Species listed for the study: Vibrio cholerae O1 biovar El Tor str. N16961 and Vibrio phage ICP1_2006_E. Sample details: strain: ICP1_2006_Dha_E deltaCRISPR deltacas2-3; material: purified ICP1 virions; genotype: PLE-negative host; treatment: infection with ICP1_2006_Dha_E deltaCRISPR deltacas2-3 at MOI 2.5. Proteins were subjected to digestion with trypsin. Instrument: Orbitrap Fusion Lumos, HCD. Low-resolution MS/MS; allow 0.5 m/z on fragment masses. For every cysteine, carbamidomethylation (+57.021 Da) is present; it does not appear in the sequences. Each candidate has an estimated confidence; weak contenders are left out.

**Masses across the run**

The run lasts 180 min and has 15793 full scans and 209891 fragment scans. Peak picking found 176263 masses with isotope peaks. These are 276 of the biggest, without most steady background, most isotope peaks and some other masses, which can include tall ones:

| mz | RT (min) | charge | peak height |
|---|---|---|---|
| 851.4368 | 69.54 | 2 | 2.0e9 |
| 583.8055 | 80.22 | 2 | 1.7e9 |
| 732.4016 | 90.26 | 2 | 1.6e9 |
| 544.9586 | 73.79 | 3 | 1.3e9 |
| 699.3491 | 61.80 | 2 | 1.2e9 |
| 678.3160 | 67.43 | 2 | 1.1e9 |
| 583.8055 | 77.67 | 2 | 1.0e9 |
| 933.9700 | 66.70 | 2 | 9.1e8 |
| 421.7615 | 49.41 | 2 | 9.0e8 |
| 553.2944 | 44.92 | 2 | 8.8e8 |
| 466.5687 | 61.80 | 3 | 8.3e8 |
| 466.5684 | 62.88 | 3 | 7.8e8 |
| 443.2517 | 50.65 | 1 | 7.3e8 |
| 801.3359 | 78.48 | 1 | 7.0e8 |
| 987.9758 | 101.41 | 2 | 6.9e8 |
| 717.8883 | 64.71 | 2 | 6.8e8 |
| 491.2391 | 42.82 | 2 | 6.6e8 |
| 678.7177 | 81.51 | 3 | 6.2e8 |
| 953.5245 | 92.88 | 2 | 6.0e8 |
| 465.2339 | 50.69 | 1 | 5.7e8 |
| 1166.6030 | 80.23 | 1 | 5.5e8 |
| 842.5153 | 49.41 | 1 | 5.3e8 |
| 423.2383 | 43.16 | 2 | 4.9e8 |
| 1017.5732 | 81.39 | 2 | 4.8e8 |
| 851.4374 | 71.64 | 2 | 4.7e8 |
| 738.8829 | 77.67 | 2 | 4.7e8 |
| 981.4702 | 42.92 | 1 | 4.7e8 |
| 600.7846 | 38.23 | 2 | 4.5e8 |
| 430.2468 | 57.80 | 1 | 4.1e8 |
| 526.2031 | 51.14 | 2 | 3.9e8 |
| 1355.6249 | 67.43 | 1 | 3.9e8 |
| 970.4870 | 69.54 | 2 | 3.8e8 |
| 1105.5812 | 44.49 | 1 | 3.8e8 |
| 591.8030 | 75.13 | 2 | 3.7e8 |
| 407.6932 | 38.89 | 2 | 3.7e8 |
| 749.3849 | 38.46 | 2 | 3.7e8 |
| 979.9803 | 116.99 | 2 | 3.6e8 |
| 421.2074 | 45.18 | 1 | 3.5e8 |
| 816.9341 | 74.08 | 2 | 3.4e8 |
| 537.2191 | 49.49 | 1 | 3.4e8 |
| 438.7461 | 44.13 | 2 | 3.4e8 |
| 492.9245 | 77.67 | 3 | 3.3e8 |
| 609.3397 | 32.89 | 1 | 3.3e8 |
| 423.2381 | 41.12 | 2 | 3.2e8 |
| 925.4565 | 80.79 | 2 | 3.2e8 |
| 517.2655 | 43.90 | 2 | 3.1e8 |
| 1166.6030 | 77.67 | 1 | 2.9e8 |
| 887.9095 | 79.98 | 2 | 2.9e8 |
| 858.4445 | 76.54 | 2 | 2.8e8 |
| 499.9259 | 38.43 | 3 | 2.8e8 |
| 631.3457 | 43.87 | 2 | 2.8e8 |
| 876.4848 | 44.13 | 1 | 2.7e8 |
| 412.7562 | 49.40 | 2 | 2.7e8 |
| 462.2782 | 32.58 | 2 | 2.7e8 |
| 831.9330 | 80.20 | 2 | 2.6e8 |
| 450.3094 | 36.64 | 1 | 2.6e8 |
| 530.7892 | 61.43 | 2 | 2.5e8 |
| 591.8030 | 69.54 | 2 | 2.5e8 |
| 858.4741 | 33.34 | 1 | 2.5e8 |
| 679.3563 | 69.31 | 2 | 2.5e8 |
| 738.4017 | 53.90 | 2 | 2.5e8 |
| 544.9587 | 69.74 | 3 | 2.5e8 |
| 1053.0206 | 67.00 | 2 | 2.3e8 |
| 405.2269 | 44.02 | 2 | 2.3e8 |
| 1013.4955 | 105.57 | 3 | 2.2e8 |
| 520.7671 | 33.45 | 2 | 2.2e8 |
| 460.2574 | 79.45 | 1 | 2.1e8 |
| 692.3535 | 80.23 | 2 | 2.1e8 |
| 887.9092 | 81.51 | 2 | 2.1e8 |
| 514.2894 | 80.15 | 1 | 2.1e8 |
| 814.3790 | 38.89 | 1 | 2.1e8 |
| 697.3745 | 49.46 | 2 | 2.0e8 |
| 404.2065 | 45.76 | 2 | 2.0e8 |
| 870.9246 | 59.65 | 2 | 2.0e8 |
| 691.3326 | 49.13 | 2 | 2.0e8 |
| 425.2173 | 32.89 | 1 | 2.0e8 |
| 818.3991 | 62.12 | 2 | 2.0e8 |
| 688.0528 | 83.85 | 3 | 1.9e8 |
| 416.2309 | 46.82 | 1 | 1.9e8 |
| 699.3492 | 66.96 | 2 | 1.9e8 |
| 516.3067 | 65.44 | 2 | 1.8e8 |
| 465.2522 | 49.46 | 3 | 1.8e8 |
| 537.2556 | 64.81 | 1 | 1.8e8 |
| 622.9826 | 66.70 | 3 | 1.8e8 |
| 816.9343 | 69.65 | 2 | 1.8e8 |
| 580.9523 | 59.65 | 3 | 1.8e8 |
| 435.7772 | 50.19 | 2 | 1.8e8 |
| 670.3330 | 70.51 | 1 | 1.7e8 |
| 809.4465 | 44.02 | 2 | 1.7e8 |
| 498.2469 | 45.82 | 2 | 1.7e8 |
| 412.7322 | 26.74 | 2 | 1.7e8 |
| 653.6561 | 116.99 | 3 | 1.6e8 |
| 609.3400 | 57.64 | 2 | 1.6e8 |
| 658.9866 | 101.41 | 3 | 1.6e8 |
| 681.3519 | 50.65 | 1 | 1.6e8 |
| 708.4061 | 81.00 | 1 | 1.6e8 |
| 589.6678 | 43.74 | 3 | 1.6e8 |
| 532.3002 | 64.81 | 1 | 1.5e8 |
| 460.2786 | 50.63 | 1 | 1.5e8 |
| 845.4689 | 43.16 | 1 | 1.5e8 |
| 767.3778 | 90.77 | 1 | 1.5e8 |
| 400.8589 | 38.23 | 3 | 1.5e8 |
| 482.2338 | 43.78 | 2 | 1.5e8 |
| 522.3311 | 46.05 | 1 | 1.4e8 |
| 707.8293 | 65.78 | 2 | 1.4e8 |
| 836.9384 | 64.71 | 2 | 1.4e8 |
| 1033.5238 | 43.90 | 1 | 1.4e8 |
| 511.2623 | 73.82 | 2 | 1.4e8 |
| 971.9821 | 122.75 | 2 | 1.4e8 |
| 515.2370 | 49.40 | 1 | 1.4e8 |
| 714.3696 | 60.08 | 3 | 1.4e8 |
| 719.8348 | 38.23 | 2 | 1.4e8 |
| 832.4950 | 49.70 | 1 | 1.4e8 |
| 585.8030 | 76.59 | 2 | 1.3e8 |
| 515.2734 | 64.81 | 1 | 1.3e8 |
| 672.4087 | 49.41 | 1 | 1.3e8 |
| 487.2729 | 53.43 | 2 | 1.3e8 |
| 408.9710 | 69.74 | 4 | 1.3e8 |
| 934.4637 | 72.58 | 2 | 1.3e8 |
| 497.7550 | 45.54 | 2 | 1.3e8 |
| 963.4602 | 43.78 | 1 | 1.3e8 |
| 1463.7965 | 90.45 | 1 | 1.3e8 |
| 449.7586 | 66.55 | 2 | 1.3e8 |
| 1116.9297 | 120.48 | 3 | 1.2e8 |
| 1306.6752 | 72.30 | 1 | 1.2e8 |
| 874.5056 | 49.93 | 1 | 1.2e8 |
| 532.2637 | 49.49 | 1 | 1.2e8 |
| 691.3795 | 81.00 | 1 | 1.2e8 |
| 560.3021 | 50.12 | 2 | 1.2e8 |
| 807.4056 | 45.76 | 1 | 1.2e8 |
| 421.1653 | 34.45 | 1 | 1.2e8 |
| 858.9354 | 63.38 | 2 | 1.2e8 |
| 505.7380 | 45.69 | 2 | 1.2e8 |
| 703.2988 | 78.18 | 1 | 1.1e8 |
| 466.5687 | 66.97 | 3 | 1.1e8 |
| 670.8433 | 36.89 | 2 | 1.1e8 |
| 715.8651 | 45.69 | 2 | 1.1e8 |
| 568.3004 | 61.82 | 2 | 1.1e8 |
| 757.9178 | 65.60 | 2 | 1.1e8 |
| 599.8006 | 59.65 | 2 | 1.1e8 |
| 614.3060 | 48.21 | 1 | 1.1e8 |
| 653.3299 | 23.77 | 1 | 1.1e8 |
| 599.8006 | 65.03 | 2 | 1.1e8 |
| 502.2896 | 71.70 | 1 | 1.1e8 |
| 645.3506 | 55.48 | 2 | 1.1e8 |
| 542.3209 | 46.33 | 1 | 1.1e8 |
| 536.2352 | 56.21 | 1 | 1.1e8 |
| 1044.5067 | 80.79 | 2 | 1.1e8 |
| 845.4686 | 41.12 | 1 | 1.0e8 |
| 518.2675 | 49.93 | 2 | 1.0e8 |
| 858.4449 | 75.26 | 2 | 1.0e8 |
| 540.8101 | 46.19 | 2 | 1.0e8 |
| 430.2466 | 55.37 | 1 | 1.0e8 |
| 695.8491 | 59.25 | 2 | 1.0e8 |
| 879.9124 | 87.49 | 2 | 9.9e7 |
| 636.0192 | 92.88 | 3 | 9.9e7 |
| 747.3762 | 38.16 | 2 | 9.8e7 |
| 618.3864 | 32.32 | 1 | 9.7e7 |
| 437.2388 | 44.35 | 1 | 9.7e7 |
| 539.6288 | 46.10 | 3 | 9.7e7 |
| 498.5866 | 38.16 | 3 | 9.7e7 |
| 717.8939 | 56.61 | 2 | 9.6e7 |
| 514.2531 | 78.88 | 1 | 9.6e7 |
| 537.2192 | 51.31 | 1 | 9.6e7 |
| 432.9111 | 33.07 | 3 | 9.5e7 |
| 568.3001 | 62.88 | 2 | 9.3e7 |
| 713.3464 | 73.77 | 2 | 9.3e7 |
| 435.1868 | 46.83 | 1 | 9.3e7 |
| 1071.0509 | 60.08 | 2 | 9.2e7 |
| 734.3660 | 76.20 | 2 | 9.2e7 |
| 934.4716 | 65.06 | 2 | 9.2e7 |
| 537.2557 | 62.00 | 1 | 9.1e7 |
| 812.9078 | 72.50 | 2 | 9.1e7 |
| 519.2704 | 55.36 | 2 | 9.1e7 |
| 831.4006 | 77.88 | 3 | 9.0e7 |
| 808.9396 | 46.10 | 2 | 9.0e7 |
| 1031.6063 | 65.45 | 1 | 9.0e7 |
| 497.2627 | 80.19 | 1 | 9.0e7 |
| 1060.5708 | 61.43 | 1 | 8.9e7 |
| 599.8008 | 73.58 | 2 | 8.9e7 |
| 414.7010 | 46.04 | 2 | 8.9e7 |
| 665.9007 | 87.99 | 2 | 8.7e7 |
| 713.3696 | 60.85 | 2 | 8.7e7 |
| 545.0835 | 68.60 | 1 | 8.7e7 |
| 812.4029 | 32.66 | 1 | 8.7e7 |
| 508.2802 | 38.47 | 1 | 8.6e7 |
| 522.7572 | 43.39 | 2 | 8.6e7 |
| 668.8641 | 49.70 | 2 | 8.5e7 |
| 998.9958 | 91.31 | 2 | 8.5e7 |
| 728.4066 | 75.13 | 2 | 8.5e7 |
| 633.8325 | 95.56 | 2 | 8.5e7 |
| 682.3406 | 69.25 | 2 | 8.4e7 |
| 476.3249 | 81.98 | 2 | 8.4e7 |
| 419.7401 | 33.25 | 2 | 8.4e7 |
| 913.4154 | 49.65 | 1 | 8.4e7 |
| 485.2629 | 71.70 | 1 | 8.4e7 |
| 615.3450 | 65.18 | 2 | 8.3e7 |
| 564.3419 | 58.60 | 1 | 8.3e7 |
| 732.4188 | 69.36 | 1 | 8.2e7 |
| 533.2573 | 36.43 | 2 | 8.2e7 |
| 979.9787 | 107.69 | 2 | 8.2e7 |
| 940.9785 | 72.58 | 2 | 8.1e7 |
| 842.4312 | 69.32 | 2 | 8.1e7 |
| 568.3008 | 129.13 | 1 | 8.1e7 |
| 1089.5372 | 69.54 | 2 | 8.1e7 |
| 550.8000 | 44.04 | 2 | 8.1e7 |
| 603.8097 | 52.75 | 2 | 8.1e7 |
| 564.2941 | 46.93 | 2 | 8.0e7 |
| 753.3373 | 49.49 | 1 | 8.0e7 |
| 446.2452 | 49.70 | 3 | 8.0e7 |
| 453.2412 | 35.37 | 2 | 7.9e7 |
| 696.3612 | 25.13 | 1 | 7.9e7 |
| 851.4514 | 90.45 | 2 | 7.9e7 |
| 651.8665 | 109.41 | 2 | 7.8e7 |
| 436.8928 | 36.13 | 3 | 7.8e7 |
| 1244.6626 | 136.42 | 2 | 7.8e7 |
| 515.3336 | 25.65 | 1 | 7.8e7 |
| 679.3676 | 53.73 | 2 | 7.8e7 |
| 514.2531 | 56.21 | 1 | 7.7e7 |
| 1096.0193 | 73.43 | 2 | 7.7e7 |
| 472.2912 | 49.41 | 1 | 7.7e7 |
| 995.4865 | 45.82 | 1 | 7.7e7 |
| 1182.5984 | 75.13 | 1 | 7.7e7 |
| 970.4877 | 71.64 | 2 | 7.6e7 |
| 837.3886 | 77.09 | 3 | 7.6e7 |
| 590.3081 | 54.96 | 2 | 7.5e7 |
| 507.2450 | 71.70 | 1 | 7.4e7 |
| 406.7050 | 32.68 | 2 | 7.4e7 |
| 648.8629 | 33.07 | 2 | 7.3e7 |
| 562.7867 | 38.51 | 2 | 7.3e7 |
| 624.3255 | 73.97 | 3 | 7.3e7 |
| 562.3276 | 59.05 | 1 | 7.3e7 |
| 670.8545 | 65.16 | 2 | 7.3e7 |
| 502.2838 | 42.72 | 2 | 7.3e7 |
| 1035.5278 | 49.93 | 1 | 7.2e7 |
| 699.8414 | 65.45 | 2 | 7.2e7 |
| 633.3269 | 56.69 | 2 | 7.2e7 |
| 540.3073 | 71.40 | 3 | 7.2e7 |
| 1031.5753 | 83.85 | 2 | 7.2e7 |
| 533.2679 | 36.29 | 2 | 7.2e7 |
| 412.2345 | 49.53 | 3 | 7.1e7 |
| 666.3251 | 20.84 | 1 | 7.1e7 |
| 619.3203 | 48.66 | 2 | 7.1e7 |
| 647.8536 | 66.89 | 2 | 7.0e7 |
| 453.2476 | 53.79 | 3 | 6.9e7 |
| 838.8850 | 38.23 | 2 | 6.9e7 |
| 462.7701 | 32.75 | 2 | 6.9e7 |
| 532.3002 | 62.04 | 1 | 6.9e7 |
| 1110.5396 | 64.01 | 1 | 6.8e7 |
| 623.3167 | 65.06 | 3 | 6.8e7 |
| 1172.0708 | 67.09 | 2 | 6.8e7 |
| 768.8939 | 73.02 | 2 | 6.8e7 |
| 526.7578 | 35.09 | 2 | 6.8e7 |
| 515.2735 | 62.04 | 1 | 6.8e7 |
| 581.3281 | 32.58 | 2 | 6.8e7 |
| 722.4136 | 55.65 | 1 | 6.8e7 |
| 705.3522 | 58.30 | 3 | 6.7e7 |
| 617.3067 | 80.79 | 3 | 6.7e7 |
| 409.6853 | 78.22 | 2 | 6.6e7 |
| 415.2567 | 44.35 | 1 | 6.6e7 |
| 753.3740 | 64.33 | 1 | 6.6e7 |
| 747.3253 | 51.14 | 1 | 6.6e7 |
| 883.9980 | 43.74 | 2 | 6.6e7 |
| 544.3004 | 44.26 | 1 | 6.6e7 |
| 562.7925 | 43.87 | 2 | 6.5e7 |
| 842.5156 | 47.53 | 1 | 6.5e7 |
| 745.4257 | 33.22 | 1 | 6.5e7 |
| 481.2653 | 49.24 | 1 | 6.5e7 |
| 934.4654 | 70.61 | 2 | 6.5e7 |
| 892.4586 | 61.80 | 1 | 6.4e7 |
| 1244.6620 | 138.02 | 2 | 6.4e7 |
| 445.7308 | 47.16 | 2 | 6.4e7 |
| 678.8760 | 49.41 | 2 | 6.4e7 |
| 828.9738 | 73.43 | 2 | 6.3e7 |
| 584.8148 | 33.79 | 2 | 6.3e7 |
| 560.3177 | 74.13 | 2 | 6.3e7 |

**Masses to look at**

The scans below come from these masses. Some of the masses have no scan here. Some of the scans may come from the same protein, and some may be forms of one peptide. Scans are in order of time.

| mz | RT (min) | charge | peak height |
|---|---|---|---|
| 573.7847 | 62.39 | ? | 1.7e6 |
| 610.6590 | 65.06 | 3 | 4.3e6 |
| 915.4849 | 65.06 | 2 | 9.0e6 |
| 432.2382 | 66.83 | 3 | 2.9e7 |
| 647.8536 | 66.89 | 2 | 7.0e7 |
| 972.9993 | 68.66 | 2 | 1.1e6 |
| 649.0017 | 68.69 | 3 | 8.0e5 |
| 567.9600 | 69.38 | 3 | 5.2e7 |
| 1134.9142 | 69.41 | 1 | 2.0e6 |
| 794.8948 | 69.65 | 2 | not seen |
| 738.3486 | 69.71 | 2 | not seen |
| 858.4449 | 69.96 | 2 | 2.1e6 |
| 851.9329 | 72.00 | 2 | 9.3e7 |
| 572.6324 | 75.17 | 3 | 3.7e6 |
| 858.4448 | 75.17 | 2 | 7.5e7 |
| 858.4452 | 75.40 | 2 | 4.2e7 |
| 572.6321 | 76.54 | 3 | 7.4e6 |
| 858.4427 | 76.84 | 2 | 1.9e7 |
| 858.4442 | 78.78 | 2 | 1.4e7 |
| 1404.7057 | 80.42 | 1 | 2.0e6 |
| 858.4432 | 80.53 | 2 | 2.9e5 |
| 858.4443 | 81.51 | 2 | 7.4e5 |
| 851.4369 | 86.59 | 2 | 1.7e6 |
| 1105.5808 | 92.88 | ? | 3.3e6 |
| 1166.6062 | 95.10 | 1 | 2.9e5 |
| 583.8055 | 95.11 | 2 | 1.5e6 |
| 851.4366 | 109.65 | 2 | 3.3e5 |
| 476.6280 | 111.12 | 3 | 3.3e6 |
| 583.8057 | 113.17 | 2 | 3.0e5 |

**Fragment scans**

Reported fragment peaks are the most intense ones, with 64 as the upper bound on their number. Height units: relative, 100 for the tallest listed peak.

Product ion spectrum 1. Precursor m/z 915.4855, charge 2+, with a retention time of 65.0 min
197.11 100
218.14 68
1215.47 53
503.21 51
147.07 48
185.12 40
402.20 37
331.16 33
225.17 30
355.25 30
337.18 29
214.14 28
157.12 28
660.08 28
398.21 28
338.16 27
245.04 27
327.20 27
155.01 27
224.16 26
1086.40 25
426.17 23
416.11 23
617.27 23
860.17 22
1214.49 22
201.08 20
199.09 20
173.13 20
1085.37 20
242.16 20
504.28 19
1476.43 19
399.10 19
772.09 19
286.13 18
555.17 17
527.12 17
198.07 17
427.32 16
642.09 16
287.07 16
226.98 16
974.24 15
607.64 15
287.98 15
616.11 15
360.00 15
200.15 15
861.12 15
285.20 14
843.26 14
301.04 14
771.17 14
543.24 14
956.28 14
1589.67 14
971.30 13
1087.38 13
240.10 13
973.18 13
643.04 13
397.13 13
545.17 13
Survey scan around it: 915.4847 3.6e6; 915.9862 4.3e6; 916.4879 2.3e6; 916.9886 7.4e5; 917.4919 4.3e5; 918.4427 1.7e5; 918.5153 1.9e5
Fragment matches: 147.07 -> y1, 201.08 -> y2-NH3, 214.14 -> a2, 218.14 -> y2, 224.16 -> b2-H2O, 225.17 -> b2-NH3, 242.16 -> b2, 327.20 -> a3, 331.16 -> y3, 337.18 -> b3-H2O, 355.25 -> b3, 398.21 -> a4, 402.20 -> y4, 426.17 -> b4, 503.21 -> y5, 504.28 -> y5 iso1, 543.24 -> b10++, 555.17 -> b5, 971.30 -> b9, 1085.37 -> b10, 1214.49 -> b11
Match: KILAEDEDGNEITALAK
Estimated probability: 99%
Alternative assignments: none close

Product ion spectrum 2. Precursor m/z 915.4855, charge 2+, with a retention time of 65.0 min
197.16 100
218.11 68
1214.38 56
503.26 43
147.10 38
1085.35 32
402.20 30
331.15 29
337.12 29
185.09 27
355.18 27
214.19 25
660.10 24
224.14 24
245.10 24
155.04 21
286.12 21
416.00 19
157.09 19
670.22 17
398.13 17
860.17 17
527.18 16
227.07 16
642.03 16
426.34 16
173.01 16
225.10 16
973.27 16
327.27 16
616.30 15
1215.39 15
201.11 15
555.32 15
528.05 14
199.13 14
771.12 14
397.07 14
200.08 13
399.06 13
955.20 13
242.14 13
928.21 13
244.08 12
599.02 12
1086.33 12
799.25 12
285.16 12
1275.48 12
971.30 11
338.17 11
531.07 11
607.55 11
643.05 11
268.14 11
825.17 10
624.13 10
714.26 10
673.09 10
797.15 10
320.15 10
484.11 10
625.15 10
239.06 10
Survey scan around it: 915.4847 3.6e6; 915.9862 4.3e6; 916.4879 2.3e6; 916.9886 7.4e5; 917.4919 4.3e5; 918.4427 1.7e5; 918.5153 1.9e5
Same precursor as scan 1 and at about the same time. Shared peaks include that scan's b9, b10, b11, y1, y2, y3, y4 and y5.
Fragment matches: 147.10 -> y1, 214.19 -> a2, 218.11 -> y2, 224.14 -> b2-H2O, 242.14 -> b2, 327.27 -> a3, 331.15 -> y3, 337.12 -> b3-H2O, 355.18 -> b3, 402.20 -> y4, 426.34 -> b4, 503.26 -> y5, 555.32 -> b5, 616.30 -> y6, 670.22 -> b6, 799.25 -> b7, 971.30 -> b9, 1085.35 -> b10, 1086.33 -> b10 iso1, 1214.38 -> b11, 1215.39 -> b11 iso1, 1275.48 -> y12
Match: KILAEDEDGNEITALAK
Estimated probability: 99%
Alternative assignments: none close

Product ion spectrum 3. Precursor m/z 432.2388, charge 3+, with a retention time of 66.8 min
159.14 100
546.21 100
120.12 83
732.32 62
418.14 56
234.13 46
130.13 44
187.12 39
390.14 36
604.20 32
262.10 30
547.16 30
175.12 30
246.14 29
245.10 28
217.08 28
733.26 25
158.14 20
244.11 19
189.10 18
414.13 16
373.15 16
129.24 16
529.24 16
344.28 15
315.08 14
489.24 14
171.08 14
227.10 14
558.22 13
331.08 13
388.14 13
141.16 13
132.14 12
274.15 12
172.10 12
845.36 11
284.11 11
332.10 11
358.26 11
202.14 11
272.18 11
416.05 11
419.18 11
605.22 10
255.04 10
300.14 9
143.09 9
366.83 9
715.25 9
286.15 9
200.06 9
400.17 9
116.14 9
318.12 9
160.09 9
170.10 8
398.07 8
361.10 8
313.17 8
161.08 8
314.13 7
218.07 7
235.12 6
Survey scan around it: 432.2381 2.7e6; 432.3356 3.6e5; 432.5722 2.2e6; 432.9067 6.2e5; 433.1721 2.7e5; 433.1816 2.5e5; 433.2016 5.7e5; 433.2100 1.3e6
Fragment matches: 120.12 -> F immonium, 159.14 -> W immonium, 234.13 -> a2, 244.11 -> b2-H2O, 262.10 -> b2, 286.15 -> y2-NH3, 331.08 -> b3-H2O, 366.83 -> y6++, 373.15 -> y3-NH3, 390.14 -> y3, 489.24 -> y4, 546.21 -> y5, 547.16 -> y5 iso1, 732.32 -> y6, 733.26 -> y6 iso1, 845.36 -> y7
Match: NFSTLWGVSRK
Estimated probability: 99%
Alternative assignments: none close

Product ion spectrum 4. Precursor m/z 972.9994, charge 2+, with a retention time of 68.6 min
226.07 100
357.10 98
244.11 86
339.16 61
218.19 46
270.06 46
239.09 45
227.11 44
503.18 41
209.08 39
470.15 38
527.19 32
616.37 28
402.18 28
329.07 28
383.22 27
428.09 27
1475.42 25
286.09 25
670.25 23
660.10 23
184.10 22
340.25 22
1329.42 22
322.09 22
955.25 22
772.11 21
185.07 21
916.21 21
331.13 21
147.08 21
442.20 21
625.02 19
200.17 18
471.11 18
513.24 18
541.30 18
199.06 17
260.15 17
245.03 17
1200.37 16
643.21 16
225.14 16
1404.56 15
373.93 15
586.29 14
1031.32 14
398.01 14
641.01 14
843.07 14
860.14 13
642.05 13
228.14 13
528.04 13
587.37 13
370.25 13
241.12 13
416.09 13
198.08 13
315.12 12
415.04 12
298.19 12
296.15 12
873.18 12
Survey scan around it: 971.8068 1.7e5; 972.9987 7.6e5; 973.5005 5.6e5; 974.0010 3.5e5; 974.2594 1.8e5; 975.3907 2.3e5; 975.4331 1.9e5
Against scan 1, the neutral mass is about 115.03 Da heavier. The peaks in common include that scan's y1, y2, y3, y4 and y5. Moved by the same mass: that scan's b2 to 357.10 (b3 here), b3 to 470.15 (b4 here), b4 to 541.30 (b5 here), b5 to 670.25 (b6 here), b10 to 1200.37 (b11 here).
Fragment matches: 147.08 -> y1, 218.19 -> y2, 226.07 -> b2-H2O, 244.11 -> b2, 329.07 -> a3, 331.13 -> y3, 339.16 -> b3-H2O, 357.10 -> b3, 402.18 -> y4, 442.20 -> a4, 470.15 -> b4, 503.18 -> y5, 513.24 -> a5, 541.30 -> b5, 616.37 -> y6, 670.25 -> b6, 1031.32 -> y10, 1200.37 -> b11, 1329.42 -> b12, 1404.56 -> y13
Match: DKILAEDEDGNEITALAK
Estimated probability: 99%
Alternative assignments: none close

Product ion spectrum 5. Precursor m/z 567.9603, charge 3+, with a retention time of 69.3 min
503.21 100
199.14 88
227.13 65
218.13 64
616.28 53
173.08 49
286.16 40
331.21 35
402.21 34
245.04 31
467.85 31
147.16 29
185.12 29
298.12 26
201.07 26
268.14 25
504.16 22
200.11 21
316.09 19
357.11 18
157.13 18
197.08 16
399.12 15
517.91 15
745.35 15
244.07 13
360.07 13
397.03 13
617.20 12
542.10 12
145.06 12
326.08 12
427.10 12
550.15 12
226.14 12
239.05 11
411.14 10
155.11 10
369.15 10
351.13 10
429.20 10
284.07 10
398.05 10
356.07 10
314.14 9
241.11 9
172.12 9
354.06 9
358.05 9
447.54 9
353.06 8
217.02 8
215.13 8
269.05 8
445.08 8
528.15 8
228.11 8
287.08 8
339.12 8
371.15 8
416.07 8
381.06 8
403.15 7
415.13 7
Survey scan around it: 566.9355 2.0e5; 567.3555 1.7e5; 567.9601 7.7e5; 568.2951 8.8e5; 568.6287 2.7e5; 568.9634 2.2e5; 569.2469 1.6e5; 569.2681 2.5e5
Compared with scan 1, this peptide measures about 128.10 Da lighter. Recurring here: scan 1's y1, y2, y3, y4 and y5. Shifted by that mass: that scan's b3 to 227.13 (b2 here), b4 to 298.12 (b3 here), b5 to 427.10 (b4 here).
Fragment matches: 147.16 -> y1, 199.14 -> a2, 201.07 -> y2-NH3, 218.13 -> y2, 227.13 -> b2, 298.12 -> b3, 314.14 -> y3-NH3, 331.21 -> y3, 402.21 -> y4, 403.15 -> y4 iso1, 427.10 -> b4, 503.21 -> y5, 504.16 -> y5 iso1, 616.28 -> y6, 617.20 -> y6 iso1, 745.35 -> y7
Match: ILAEDEDGNEITALAK
Estimated probability: 99%
Alternative assignments: none close

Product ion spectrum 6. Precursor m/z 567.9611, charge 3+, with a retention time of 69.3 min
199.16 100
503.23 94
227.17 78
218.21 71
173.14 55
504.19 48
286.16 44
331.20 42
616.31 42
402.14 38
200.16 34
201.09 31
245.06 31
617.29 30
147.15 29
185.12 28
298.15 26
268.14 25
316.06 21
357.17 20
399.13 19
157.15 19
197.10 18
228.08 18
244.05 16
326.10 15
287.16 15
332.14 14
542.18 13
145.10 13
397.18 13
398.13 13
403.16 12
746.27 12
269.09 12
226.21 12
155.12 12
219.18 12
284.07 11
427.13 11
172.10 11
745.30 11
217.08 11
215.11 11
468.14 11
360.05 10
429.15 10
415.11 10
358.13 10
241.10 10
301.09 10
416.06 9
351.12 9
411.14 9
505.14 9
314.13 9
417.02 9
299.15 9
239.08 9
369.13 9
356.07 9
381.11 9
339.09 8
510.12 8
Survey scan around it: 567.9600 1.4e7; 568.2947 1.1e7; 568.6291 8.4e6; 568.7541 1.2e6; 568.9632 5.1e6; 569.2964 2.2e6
The same precursor as scan 5 and at about the same time. Shared peaks include that scan's b4, y1, y2, y3, y4, y5, y6 and y7.
Fragment matches: 147.15 -> y1, 199.16 -> a2, 218.21 -> y2, 227.17 -> b2, 298.15 -> b3, 331.20 -> y3, 402.14 -> y4, 403.16 -> y4 iso1, 427.13 -> b4, 503.23 -> y5, 542.18 -> b5, 616.31 -> y6, 745.30 -> y7
Match: ILAEDEDGNEITALAK
Estimated probability: 99%
Alternative assignments: none close

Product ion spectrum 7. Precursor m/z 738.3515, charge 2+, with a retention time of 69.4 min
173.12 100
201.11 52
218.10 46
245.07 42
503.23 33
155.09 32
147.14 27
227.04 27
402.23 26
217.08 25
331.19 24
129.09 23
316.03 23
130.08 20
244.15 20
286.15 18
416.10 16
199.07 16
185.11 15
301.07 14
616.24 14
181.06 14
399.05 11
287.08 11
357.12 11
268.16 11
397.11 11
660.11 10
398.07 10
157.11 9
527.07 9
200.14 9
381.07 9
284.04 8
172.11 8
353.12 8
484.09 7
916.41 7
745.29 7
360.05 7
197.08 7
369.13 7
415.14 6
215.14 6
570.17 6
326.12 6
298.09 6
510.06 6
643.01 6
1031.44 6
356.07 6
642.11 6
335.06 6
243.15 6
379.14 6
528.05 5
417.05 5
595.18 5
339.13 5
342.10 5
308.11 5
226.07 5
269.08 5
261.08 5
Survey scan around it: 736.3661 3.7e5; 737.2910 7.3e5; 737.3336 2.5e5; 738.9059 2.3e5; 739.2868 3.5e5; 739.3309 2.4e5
Compared with scan 5, the neutral mass is about 226.17 Da lighter. Recurring here: that scan's y1, y2, y3, y4, y5, y6 and y7. Shifted by that mass: scan 5's b4 to 201.11 (b2 here).
Fragment matches: 129.09 -> y1-H2O, 147.14 -> y1, 173.12 -> a2, 201.11 -> b2, 218.10 -> y2, 298.09 -> b3-H2O, 316.03 -> b3, 331.19 -> y3, 402.23 -> y4, 503.23 -> y5, 616.24 -> y6, 745.29 -> y7, 916.41 -> y9, 1031.44 -> y10
Match: AEDEDGNEITALAK
Estimated probability: 99%
Alternative assignments: none close

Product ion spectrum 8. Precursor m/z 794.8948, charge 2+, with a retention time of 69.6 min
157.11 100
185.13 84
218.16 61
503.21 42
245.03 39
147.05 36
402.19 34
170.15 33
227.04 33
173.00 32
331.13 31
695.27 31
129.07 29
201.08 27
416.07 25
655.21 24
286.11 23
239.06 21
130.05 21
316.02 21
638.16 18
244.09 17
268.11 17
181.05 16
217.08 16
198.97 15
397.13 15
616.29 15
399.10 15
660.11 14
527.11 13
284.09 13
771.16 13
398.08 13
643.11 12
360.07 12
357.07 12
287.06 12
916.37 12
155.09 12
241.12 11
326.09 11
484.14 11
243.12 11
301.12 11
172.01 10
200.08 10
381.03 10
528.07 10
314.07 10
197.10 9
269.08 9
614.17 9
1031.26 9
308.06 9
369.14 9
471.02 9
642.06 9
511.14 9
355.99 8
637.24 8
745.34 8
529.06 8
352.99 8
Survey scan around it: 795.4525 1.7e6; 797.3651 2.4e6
Against scan 5, the neutral mass is about 113.08 Da lighter. Shared peaks include scan 5's y1, y2, y3, y4, y5, y6 and y7. Shifted by that mass: scan 5's b3 to 185.13 (b2 here), b4 to 314.07 (b3 here).
Fragment matches: 129.07 -> y1-H2O, 147.05 -> y1, 157.11 -> a2, 185.13 -> b2, 201.08 -> y2-NH3, 218.16 -> y2, 286.11 -> a3, 314.07 -> b3, 331.13 -> y3, 402.19 -> y4, 503.21 -> y5, 616.29 -> y6, 655.21 -> b6-H2O, 745.34 -> y7, 916.37 -> y9
Match: LAEDEDGNEITALAK
Estimated probability: 99%
Alternative assignments: none close

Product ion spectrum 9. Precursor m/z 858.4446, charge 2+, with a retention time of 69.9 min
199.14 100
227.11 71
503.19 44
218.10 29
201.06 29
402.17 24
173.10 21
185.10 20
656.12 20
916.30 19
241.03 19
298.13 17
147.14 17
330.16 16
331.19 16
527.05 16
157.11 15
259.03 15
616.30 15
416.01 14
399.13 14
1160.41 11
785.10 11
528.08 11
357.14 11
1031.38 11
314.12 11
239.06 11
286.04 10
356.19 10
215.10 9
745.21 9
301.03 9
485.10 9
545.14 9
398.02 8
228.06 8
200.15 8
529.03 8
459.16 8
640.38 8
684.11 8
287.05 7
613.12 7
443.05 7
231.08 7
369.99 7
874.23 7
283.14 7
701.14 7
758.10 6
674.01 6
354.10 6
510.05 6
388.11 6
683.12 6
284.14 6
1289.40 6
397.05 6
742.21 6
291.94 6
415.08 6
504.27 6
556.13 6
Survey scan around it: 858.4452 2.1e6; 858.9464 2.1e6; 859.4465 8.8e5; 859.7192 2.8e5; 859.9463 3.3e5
Fragment matches: -
Match: unassigned

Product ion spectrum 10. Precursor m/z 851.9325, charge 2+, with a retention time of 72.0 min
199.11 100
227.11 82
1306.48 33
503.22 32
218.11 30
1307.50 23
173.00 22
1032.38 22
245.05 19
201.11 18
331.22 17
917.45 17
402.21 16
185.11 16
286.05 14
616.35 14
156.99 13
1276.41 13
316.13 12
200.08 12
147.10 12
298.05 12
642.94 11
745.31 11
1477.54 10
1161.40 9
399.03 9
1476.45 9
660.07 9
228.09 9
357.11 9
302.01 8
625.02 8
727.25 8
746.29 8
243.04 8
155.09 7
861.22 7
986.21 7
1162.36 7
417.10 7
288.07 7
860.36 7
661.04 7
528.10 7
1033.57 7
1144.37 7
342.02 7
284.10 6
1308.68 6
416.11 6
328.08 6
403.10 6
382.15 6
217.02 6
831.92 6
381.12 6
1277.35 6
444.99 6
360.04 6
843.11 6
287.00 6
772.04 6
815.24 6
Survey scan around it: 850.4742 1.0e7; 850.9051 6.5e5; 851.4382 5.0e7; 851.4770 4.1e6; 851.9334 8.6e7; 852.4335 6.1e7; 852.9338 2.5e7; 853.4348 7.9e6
Against scan 6, this peptide measures about 0.99 Da heavier. Recurring here: scan 6's b3, y1, y2, y3, y4, y5, y6 and y7.
Fragment matches: 147.10 -> y1, 199.11 -> a2, 201.11 -> y2-NH3, 218.11 -> y2, 227.11 -> b2, 298.05 -> b3, 331.22 -> y3, 402.21 -> y4, 403.10 -> y4 iso1, 503.22 -> y5, 616.35 -> y6, 745.31 -> y7, 815.24 -> a8, 860.36 -> y8, 917.45 -> y9, 1032.38 -> y10, 1033.57 -> y10 iso1, 1161.40 -> y11, 1162.36 -> y11 iso1, 1276.41 -> y12, 1277.35 -> y12 iso1
Match: ILAEDEDGN(+0.98)EITALAK
Estimated probability: 98%
Alternative assignments: none close

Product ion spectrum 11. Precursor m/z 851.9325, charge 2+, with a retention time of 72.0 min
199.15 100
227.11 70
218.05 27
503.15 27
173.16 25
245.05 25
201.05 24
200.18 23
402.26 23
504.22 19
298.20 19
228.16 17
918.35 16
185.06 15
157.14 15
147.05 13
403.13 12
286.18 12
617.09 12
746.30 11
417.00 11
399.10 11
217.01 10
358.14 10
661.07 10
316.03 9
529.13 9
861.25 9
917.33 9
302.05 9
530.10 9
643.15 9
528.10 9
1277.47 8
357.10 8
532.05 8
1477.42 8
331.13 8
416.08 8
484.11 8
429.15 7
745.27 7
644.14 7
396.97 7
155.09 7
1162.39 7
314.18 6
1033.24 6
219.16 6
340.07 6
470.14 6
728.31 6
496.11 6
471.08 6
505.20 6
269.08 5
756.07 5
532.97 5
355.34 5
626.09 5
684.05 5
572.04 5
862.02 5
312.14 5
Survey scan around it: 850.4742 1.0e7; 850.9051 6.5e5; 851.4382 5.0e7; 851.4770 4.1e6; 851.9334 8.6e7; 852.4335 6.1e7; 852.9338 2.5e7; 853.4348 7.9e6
The same precursor as scan 10 and at about the same time. Shared peaks include scan 10's b3, y1, y2, y3, y4, y5, y7 and y9.
Fragment matches: 147.05 -> y1, 199.15 -> a2, 201.05 -> y2-NH3, 218.05 -> y2, 227.11 -> b2, 298.20 -> b3, 314.18 -> y3-NH3, 331.13 -> y3, 402.26 -> y4, 503.15 -> y5, 728.31 -> y7-NH3, 745.27 -> y7, 917.33 -> y9
Match: ILAEDEDGN(+0.98)EITALAK
Estimated probability: 70%
Alternative assignments: none close

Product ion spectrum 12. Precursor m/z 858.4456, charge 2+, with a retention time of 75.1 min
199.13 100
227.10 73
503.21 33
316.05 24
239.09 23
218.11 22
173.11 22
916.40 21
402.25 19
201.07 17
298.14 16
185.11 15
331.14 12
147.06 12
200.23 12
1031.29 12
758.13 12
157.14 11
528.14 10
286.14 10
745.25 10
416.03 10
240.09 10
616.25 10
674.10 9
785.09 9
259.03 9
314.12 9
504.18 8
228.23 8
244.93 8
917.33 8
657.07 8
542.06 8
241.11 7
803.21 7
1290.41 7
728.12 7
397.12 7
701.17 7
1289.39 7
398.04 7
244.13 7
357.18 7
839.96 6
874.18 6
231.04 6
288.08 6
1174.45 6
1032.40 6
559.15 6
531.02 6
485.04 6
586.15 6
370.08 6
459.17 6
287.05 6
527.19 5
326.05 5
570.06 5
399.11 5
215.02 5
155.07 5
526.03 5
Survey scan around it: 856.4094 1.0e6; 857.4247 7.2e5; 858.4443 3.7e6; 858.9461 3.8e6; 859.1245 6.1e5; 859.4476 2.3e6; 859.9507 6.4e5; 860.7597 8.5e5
Relative to scan 6, this peptide measures about 14.02 Da heavier. Recurring here: scan 6's b3, b5, y1, y2, y3, y4, y5 and y6.
Fragment matches: 147.06 -> y1, 199.13 -> a2, 201.07 -> y2-NH3, 218.11 -> y2, 227.10 -> b2, 298.14 -> b3, 314.12 -> y3-NH3, 331.14 -> y3, 402.25 -> y4, 503.21 -> y5, 504.18 -> y5 iso1, 542.06 -> b5, 616.25 -> y6, 745.25 -> y7 or y14++, 916.40 -> y9, 917.33 -> y9 iso1, 1174.45 -> y11, 1289.39 -> y12
Match: ILAEDE(+14.02)DGNEITALAK
Estimated probability: 75%
Alternative assignments: ILAEDED(+14.02)GNEITALAK [10%]
Localization is not certain.

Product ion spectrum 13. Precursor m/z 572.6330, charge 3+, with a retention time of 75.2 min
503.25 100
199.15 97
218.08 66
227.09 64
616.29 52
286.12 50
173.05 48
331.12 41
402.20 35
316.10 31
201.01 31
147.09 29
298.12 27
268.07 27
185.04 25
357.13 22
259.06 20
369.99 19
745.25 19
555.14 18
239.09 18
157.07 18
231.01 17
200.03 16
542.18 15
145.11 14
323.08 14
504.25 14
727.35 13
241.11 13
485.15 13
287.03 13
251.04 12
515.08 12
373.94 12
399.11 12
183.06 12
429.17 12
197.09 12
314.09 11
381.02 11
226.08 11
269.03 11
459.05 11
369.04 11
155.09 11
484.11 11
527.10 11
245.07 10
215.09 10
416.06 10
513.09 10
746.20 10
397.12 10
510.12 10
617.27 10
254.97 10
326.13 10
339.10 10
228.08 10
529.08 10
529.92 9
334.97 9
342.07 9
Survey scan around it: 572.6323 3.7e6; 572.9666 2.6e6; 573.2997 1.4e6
Fragment matches: 147.09 -> y1, 199.15 -> a2, 218.08 -> y2, 227.09 -> b2, 298.12 -> b3, 314.09 -> y3-NH3, 331.12 -> y3, 402.20 -> y4, 429.17 -> b8++, 503.25 -> y5, 504.25 -> y5 iso1, 542.18 -> b5, 616.29 -> y6, 617.27 -> y6 iso1, 727.35 -> y7-H2O, 745.25 -> y14++ or y7
Match: ILAEDE(+14.02)DGNEITALAK
Estimated probability: 40%
Alternative assignments: ILAEDED(+14.02)GNEITALAK [20%]; ILAE(+14.02)DEDGNEITALAK [15%]; ILAED(+14.02)EDGNEITALAK [5%]
Localization is not certain.

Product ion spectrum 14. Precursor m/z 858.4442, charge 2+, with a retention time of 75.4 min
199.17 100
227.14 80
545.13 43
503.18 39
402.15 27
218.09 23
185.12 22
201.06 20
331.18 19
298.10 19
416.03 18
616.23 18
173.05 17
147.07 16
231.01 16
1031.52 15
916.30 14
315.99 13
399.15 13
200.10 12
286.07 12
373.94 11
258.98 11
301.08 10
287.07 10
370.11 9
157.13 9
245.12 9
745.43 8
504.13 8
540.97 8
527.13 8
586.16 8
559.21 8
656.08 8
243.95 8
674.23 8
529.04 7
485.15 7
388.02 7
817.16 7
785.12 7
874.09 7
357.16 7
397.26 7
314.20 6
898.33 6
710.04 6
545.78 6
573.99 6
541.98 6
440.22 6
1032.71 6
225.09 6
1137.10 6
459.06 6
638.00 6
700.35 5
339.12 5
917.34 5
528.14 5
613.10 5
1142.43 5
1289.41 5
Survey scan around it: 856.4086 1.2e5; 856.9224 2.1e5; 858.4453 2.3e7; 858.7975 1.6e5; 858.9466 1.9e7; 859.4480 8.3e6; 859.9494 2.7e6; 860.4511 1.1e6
Against scan 6, this peptide measures about 14.01 Da heavier. The peaks in common include that scan's b2, b3, y1, y2, y3, y4, y5 and y6.
Fragment matches: 147.07 -> y1, 199.17 -> a2, 201.06 -> y2-NH3, 218.09 -> y2, 227.14 -> b2, 298.10 -> b3, 314.20 -> y3-NH3, 331.18 -> y3, 399.15 -> a4, 402.15 -> y4, 485.15 -> y5-H2O, 503.18 -> y5, 504.13 -> y5 iso1, 616.23 -> y6, 745.43 -> y7 or y14++, 898.33 -> y9-H2O, 916.30 -> y9, 917.34 -> y9 iso1, 1031.52 -> y10, 1032.71 -> y10 iso1, 1289.41 -> y12
Match: ILAEDE(+14.02)DGNEITALAK
Estimated probability: 50%
Alternative assignments: ILAED(+14.02)EDGNEITALAK [20%]; ILAE(+14.02)DEDGNEITALAK [15%]
Localization is not certain.

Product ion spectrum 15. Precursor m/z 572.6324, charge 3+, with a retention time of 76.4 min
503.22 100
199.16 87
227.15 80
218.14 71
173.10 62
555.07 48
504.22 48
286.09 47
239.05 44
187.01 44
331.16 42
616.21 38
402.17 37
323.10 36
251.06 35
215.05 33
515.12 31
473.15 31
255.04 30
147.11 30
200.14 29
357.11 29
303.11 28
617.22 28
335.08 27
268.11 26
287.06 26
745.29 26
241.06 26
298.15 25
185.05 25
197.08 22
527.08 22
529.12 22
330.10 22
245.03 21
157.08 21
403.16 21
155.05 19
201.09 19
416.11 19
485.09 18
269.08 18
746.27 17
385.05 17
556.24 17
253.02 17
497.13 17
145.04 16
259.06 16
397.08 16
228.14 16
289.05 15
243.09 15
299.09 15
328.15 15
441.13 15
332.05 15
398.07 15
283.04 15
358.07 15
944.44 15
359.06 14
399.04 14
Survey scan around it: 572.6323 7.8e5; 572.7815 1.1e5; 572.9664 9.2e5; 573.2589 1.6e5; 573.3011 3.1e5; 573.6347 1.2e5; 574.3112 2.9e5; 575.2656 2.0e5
Relative to scan 6, the neutral mass is about 14.01 Da heavier. Shared peaks include that scan's b2, b3, y1, y2, y3, y4, y5 and y6. Shifted by that mass: scan 6's b4 to 441.13.
Fragment matches: 147.11 -> y1, 199.16 -> a2, 218.14 -> y2, 227.15 -> b2, 298.15 -> b3, 331.16 -> y3, 402.17 -> y4, 441.13 -> b4, 503.22 -> y5, 616.21 -> y6, 745.29 -> y7 or y14++
Match: ILAE(+14.02)DEDGNEITALAK
Estimated probability: 50%
Alternative assignments: ILAED(+14.02)EDGNEITALAK [15%]; ILAEDE(+14.02)DGNEITALAK [10%]; ILAEDEDGNE(+14.02)ITALAK [5%]
Localization is not certain.

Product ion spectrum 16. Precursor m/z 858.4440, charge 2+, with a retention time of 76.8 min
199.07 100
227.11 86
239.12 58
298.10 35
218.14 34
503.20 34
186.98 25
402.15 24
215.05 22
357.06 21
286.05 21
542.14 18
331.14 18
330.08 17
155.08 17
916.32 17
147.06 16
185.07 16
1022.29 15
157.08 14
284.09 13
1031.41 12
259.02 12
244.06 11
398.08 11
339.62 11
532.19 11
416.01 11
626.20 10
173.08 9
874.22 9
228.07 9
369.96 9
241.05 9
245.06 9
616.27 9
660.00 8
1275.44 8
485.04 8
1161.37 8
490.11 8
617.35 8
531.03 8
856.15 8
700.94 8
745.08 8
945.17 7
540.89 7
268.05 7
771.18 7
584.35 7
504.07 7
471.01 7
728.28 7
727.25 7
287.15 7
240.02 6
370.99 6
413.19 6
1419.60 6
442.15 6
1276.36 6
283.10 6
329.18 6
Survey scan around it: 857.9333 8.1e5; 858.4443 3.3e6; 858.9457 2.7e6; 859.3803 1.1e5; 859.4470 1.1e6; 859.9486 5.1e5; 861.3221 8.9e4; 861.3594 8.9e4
Fragment matches: 147.06 -> y1, 199.07 -> a2, 218.14 -> y2, 227.11 -> b2, 298.10 -> b3, 331.14 -> y3, 402.15 -> y4, 503.20 -> y5, 504.07 -> y5 iso1, 542.14 -> b5, 616.27 -> y6, 700.94 -> y13-H2O++, 727.25 -> y7-H2O, 728.28 -> y7-NH3, 916.32 -> y9, 1031.41 -> y10
Match: ILAEDE(+14.02)DGNEITALAK
Estimated probability: 40%
Alternative assignments: ILAE(+14.02)DEDGNEITALAK [40%]
Localization is not certain.

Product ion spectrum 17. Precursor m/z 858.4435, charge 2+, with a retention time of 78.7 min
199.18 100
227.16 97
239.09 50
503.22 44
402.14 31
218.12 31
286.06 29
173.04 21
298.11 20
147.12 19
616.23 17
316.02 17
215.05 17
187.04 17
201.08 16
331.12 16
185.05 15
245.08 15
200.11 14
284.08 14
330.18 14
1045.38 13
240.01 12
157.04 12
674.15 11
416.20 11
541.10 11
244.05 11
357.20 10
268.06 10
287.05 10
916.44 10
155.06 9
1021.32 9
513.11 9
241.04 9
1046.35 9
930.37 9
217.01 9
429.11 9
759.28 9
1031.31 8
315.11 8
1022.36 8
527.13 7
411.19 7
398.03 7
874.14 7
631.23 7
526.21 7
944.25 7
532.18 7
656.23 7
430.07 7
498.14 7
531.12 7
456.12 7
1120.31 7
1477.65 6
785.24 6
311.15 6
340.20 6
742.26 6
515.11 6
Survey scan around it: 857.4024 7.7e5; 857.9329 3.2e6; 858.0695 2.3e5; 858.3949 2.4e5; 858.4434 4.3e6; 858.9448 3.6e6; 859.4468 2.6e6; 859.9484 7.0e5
Fragment matches: 147.12 -> y1, 199.18 -> a2, 201.08 -> y2-NH3, 218.12 -> y2, 227.16 -> b2, 298.11 -> b3, 331.12 -> y3, 402.14 -> y4, 503.22 -> y5, 616.23 -> y6, 742.26 -> y7-NH3, 759.28 -> y7, 930.37 -> y9, 1045.38 -> y10, 1046.35 -> y10 iso1
Match: ILAEDEDGNE(+14.02)ITALAK
Estimated probability: 45%
Alternative assignments: ILAE(+14.02)DEDGNEITALAK [10%]; ILAEDE(+14.02)DGNEITALAK [10%]; ILAEDED(+14.02)GNEITALAK [10%]
Localization is not certain.

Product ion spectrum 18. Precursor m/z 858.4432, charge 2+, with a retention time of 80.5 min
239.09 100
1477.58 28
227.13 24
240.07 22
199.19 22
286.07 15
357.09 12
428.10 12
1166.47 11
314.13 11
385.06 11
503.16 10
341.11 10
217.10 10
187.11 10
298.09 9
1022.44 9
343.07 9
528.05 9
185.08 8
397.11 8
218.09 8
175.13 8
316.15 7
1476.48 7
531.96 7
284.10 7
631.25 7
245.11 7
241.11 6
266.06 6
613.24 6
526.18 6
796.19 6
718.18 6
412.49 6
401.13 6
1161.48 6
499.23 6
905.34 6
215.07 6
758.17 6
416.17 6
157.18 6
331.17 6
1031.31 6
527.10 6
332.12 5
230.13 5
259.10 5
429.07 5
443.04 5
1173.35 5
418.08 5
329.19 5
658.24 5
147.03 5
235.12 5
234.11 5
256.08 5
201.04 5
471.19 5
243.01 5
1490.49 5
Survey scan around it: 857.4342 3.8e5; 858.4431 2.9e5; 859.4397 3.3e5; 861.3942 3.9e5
Fragment matches: -
Match: none found

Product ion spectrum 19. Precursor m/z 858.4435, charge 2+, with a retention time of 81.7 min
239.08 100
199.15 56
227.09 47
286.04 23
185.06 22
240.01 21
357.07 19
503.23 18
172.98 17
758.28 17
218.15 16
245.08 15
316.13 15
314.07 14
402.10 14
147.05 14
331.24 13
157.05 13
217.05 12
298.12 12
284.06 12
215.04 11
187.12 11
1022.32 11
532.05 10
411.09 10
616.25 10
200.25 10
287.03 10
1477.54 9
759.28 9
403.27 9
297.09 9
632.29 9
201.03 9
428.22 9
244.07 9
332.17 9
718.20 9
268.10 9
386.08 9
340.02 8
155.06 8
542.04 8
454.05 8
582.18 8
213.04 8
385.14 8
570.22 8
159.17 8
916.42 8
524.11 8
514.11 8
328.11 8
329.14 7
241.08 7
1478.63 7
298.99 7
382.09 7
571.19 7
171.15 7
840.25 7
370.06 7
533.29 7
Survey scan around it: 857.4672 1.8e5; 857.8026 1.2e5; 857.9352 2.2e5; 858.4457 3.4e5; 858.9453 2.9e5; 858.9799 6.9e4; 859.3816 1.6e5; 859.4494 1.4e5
Fragment matches: 147.05 -> y1, 199.15 -> a2, 218.15 -> y2, 227.09 -> b2, 298.12 -> b3, 314.07 -> y3-NH3, 331.24 -> y3, 385.14 -> y4-NH3, 402.10 -> y4, 503.23 -> y5, 514.11 -> a5, 524.11 -> b5-H2O, 616.25 -> y6, 840.25 -> b8-NH3, 916.42 -> y9
Match: ILAEDE(+14.02)DGNEITALAK
Estimated probability: 45%
Alternative assignments: ILAEDED(+14.02)GNEITALAK [20%]; ILAEDEDGNE(+14.02)ITALAK [15%]; ILAE(+14.02)DEDGNEITALAK [10%]
Localization is not certain.

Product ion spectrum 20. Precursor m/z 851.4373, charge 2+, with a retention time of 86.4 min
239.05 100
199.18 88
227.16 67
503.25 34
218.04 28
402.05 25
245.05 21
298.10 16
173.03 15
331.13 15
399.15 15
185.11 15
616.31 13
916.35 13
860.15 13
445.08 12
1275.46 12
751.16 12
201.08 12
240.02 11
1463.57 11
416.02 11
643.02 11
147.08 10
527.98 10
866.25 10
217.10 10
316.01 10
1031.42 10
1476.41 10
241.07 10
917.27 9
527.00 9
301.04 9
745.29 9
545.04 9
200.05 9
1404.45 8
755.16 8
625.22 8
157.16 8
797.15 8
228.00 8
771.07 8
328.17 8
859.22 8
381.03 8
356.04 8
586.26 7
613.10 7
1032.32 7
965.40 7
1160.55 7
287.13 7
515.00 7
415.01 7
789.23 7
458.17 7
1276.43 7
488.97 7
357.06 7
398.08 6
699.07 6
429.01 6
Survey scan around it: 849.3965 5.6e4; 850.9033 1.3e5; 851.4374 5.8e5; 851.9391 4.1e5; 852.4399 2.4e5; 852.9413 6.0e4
The same neutral mass as scan 5, at another charge, but 17 min later. Recurring here: that scan's b3, y1, y2, y3, y4, y5, y6 and y7.
Fragment matches: 147.08 -> y1, 199.18 -> a2, 201.08 -> y2-NH3, 218.04 -> y2, 227.16 -> b2, 298.10 -> b3, 331.13 -> y3, 399.15 -> a4, 402.05 -> y4, 503.25 -> y5, 616.31 -> y6, 745.29 -> y7, 916.35 -> y9, 917.27 -> y9 iso1, 1031.42 -> y10, 1032.32 -> y10 iso1, 1160.55 -> y11, 1275.46 -> y12, 1276.43 -> y12 iso1, 1404.45 -> y13
Match: ILAEDEDGNEITALAK
Estimated probability: 99%
Alternative assignments: none close

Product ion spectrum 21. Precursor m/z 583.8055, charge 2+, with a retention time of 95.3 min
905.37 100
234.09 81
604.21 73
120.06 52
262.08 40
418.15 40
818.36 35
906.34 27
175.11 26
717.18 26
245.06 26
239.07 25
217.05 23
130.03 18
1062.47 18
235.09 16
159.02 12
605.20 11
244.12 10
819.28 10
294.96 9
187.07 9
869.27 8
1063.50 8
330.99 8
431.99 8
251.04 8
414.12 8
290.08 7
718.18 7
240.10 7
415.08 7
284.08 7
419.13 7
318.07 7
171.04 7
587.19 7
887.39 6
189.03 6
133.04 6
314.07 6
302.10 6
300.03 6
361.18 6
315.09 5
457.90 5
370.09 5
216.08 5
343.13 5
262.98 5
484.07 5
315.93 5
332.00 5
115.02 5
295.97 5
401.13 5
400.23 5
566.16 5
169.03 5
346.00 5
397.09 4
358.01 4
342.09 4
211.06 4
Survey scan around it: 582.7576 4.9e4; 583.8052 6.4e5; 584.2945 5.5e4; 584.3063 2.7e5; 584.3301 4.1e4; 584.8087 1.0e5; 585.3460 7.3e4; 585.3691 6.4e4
Compared with scan 3, this peptide measures about 128.10 Da lighter. Shifted by that mass: scan 3's y4 to 361.18 (y3 here), y5 to 418.15 (y4 here), y6 to 604.21 (y5 here), y7 to 717.18 (y6 here).
Fragment matches: 120.06 -> F immonium, 159.02 -> W immonium, 175.11 -> y1, 234.09 -> a2, 244.12 -> b2-H2O or y2-H2O, 245.06 -> b2-NH3 or y2-NH3, 262.08 -> y2 or b2, 330.99 -> b3-H2O, 343.13 -> y3-H2O, 361.18 -> y3, 400.23 -> y4-H2O, 418.15 -> y4, 419.13 -> y4 iso1, 587.19 -> y5-NH3, 604.21 -> y5, 605.20 -> y5 iso1, 717.18 -> y6, 718.18 -> y6 iso1, 818.36 -> y7, 819.28 -> y7 iso1, 905.37 -> y8, 906.34 -> y8 iso1
Match: NFSTLWGVSR
Estimated probability: 99%
Alternative assignments: none close

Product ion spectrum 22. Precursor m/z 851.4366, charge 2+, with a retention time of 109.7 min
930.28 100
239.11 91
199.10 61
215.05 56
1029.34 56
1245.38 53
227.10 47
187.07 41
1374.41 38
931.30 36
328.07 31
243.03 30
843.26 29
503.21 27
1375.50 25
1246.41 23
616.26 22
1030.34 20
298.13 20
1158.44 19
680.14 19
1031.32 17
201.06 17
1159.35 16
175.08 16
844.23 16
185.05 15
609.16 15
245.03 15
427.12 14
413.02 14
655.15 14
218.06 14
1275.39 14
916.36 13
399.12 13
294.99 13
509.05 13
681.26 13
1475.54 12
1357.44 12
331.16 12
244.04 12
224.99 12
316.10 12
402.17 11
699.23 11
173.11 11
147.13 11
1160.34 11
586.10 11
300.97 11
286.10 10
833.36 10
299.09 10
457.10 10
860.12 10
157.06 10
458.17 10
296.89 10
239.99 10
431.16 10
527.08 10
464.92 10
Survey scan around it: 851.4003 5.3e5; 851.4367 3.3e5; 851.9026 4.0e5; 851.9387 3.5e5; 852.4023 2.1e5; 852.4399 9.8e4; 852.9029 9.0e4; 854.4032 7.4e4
The same neutral mass as scan 5, in a different charge state, but 40 min later. Recurring here: scan 5's b3, b4, y1, y2, y3, y4, y5 and y6.
Fragment matches: 147.13 -> y1, 199.10 -> a2, 201.06 -> y2-NH3, 218.06 -> y2, 227.10 -> b2, 298.13 -> b3, 331.16 -> y3, 399.12 -> a4, 402.17 -> y4, 427.12 -> b4, 503.21 -> y5, 616.26 -> y6, 843.26 -> b8, 844.23 -> b8 iso1, 916.36 -> y9, 1275.39 -> y12, 1475.54 -> y14
Match: ILAEDEDGNEITALAK
Estimated probability: 99%
Alternative assignments: none close

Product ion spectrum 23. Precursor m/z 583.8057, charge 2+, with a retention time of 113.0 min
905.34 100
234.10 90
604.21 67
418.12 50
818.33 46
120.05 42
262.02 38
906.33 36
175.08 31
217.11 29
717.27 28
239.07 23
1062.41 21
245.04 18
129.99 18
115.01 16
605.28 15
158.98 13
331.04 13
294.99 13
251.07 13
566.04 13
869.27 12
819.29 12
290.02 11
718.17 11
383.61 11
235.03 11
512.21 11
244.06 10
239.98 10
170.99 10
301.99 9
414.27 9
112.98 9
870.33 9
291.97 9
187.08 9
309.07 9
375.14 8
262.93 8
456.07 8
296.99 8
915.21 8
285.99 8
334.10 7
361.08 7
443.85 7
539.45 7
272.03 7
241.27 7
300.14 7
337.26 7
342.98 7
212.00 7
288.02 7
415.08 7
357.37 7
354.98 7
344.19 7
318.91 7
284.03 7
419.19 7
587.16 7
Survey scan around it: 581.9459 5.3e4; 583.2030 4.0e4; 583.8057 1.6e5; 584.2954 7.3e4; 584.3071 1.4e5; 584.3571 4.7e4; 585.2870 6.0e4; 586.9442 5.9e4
The same precursor as scan 21, but 18 min later. Recurring here: that scan's y1, y3, y4, y5, y6, y7 and y8.
Fragment matches: 120.05 -> F immonium, 158.98 -> W immonium, 175.08 -> y1, 234.10 -> a2, 244.06 -> y2-H2O or b2-H2O, 245.04 -> y2-NH3 or b2-NH3, 262.02 -> y2 or b2, 331.04 -> b3-H2O, 361.08 -> y3, 418.12 -> y4, 419.19 -> y4 iso1, 587.16 -> y5-NH3, 604.21 -> y5, 605.28 -> y5 iso1, 717.27 -> y6, 718.17 -> y6 iso1, 818.33 -> y7, 819.29 -> y7 iso1, 905.34 -> y8, 906.33 -> y8 iso1
Match: NFSTLWGVSR
Estimated probability: 99%
Alternative assignments: none close

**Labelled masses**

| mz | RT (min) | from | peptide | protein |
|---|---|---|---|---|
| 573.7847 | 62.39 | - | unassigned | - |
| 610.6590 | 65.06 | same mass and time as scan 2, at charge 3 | KILAEDEDGNEITALAK | ORF122 |
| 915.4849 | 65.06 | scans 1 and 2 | KILAEDEDGNEITALAK | ORF122 |
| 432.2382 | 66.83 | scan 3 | NFSTLWGVSRK | ORF122 |
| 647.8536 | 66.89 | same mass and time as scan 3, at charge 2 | NFSTLWGVSRK | ORF122 |
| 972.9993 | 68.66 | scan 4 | DKILAEDEDGNEITALAK | ORF122 |
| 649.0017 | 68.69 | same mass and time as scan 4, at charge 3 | DKILAEDEDGNEITALAK | ORF122 |
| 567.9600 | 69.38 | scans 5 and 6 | ILAEDEDGNEITALAK | ORF122 |
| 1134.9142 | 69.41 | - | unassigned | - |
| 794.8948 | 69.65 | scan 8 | LAEDEDGNEITALAK | ORF122 |
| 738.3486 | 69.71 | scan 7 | AEDEDGNEITALAK | ORF122 |
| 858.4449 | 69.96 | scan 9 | unassigned | - |
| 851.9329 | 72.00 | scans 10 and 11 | ILAEDEDGN(+0.98)EITALAK | ORF122 |
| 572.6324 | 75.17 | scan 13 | ILAEDE(+14.02)DGNEITALAK (site uncertain) | ORF122 |
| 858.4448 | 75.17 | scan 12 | ILAEDE(+14.02)DGNEITALAK (site uncertain) | ORF122 |
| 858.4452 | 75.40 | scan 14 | ILAEDE(+14.02)DGNEITALAK (site uncertain) | ORF122 |
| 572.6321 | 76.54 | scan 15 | ILAE(+14.02)DEDGNEITALAK (site uncertain) | ORF122 |
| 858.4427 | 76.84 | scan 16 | ILAEDE(+14.02)DGNEITALAK (site uncertain) | ORF122 |
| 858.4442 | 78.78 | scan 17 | ILAEDEDGNE(+14.02)ITALAK (site uncertain) | ORF122 |
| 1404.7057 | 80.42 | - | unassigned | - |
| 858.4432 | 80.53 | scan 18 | unassigned | - |
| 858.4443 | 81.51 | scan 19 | ILAEDE(+14.02)DGNEITALAK (site uncertain) | ORF122 |
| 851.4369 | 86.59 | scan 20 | ILAEDEDGNEITALAK | ORF122 |
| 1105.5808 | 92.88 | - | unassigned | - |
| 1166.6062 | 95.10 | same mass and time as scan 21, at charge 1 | NFSTLWGVSR | ORF122 |
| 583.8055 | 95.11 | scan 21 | NFSTLWGVSR | ORF122 |
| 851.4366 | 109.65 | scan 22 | ILAEDEDGNEITALAK | ORF122 |
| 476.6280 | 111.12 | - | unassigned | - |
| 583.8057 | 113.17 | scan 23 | NFSTLWGVSR | ORF122 |

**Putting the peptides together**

- Scans 1, 2, 3, 4, 5, 6, 7, 8, 10, 12, 13, 14, 15, 16, 17, 19, 20, 21, 22 and 23: 7 peptides of Putative major head protein (ORF122, F1D1E5, Vibrio phage ICP1). These scans cover residues 140-168 of its 339 residues. Scan 11 may belong here too.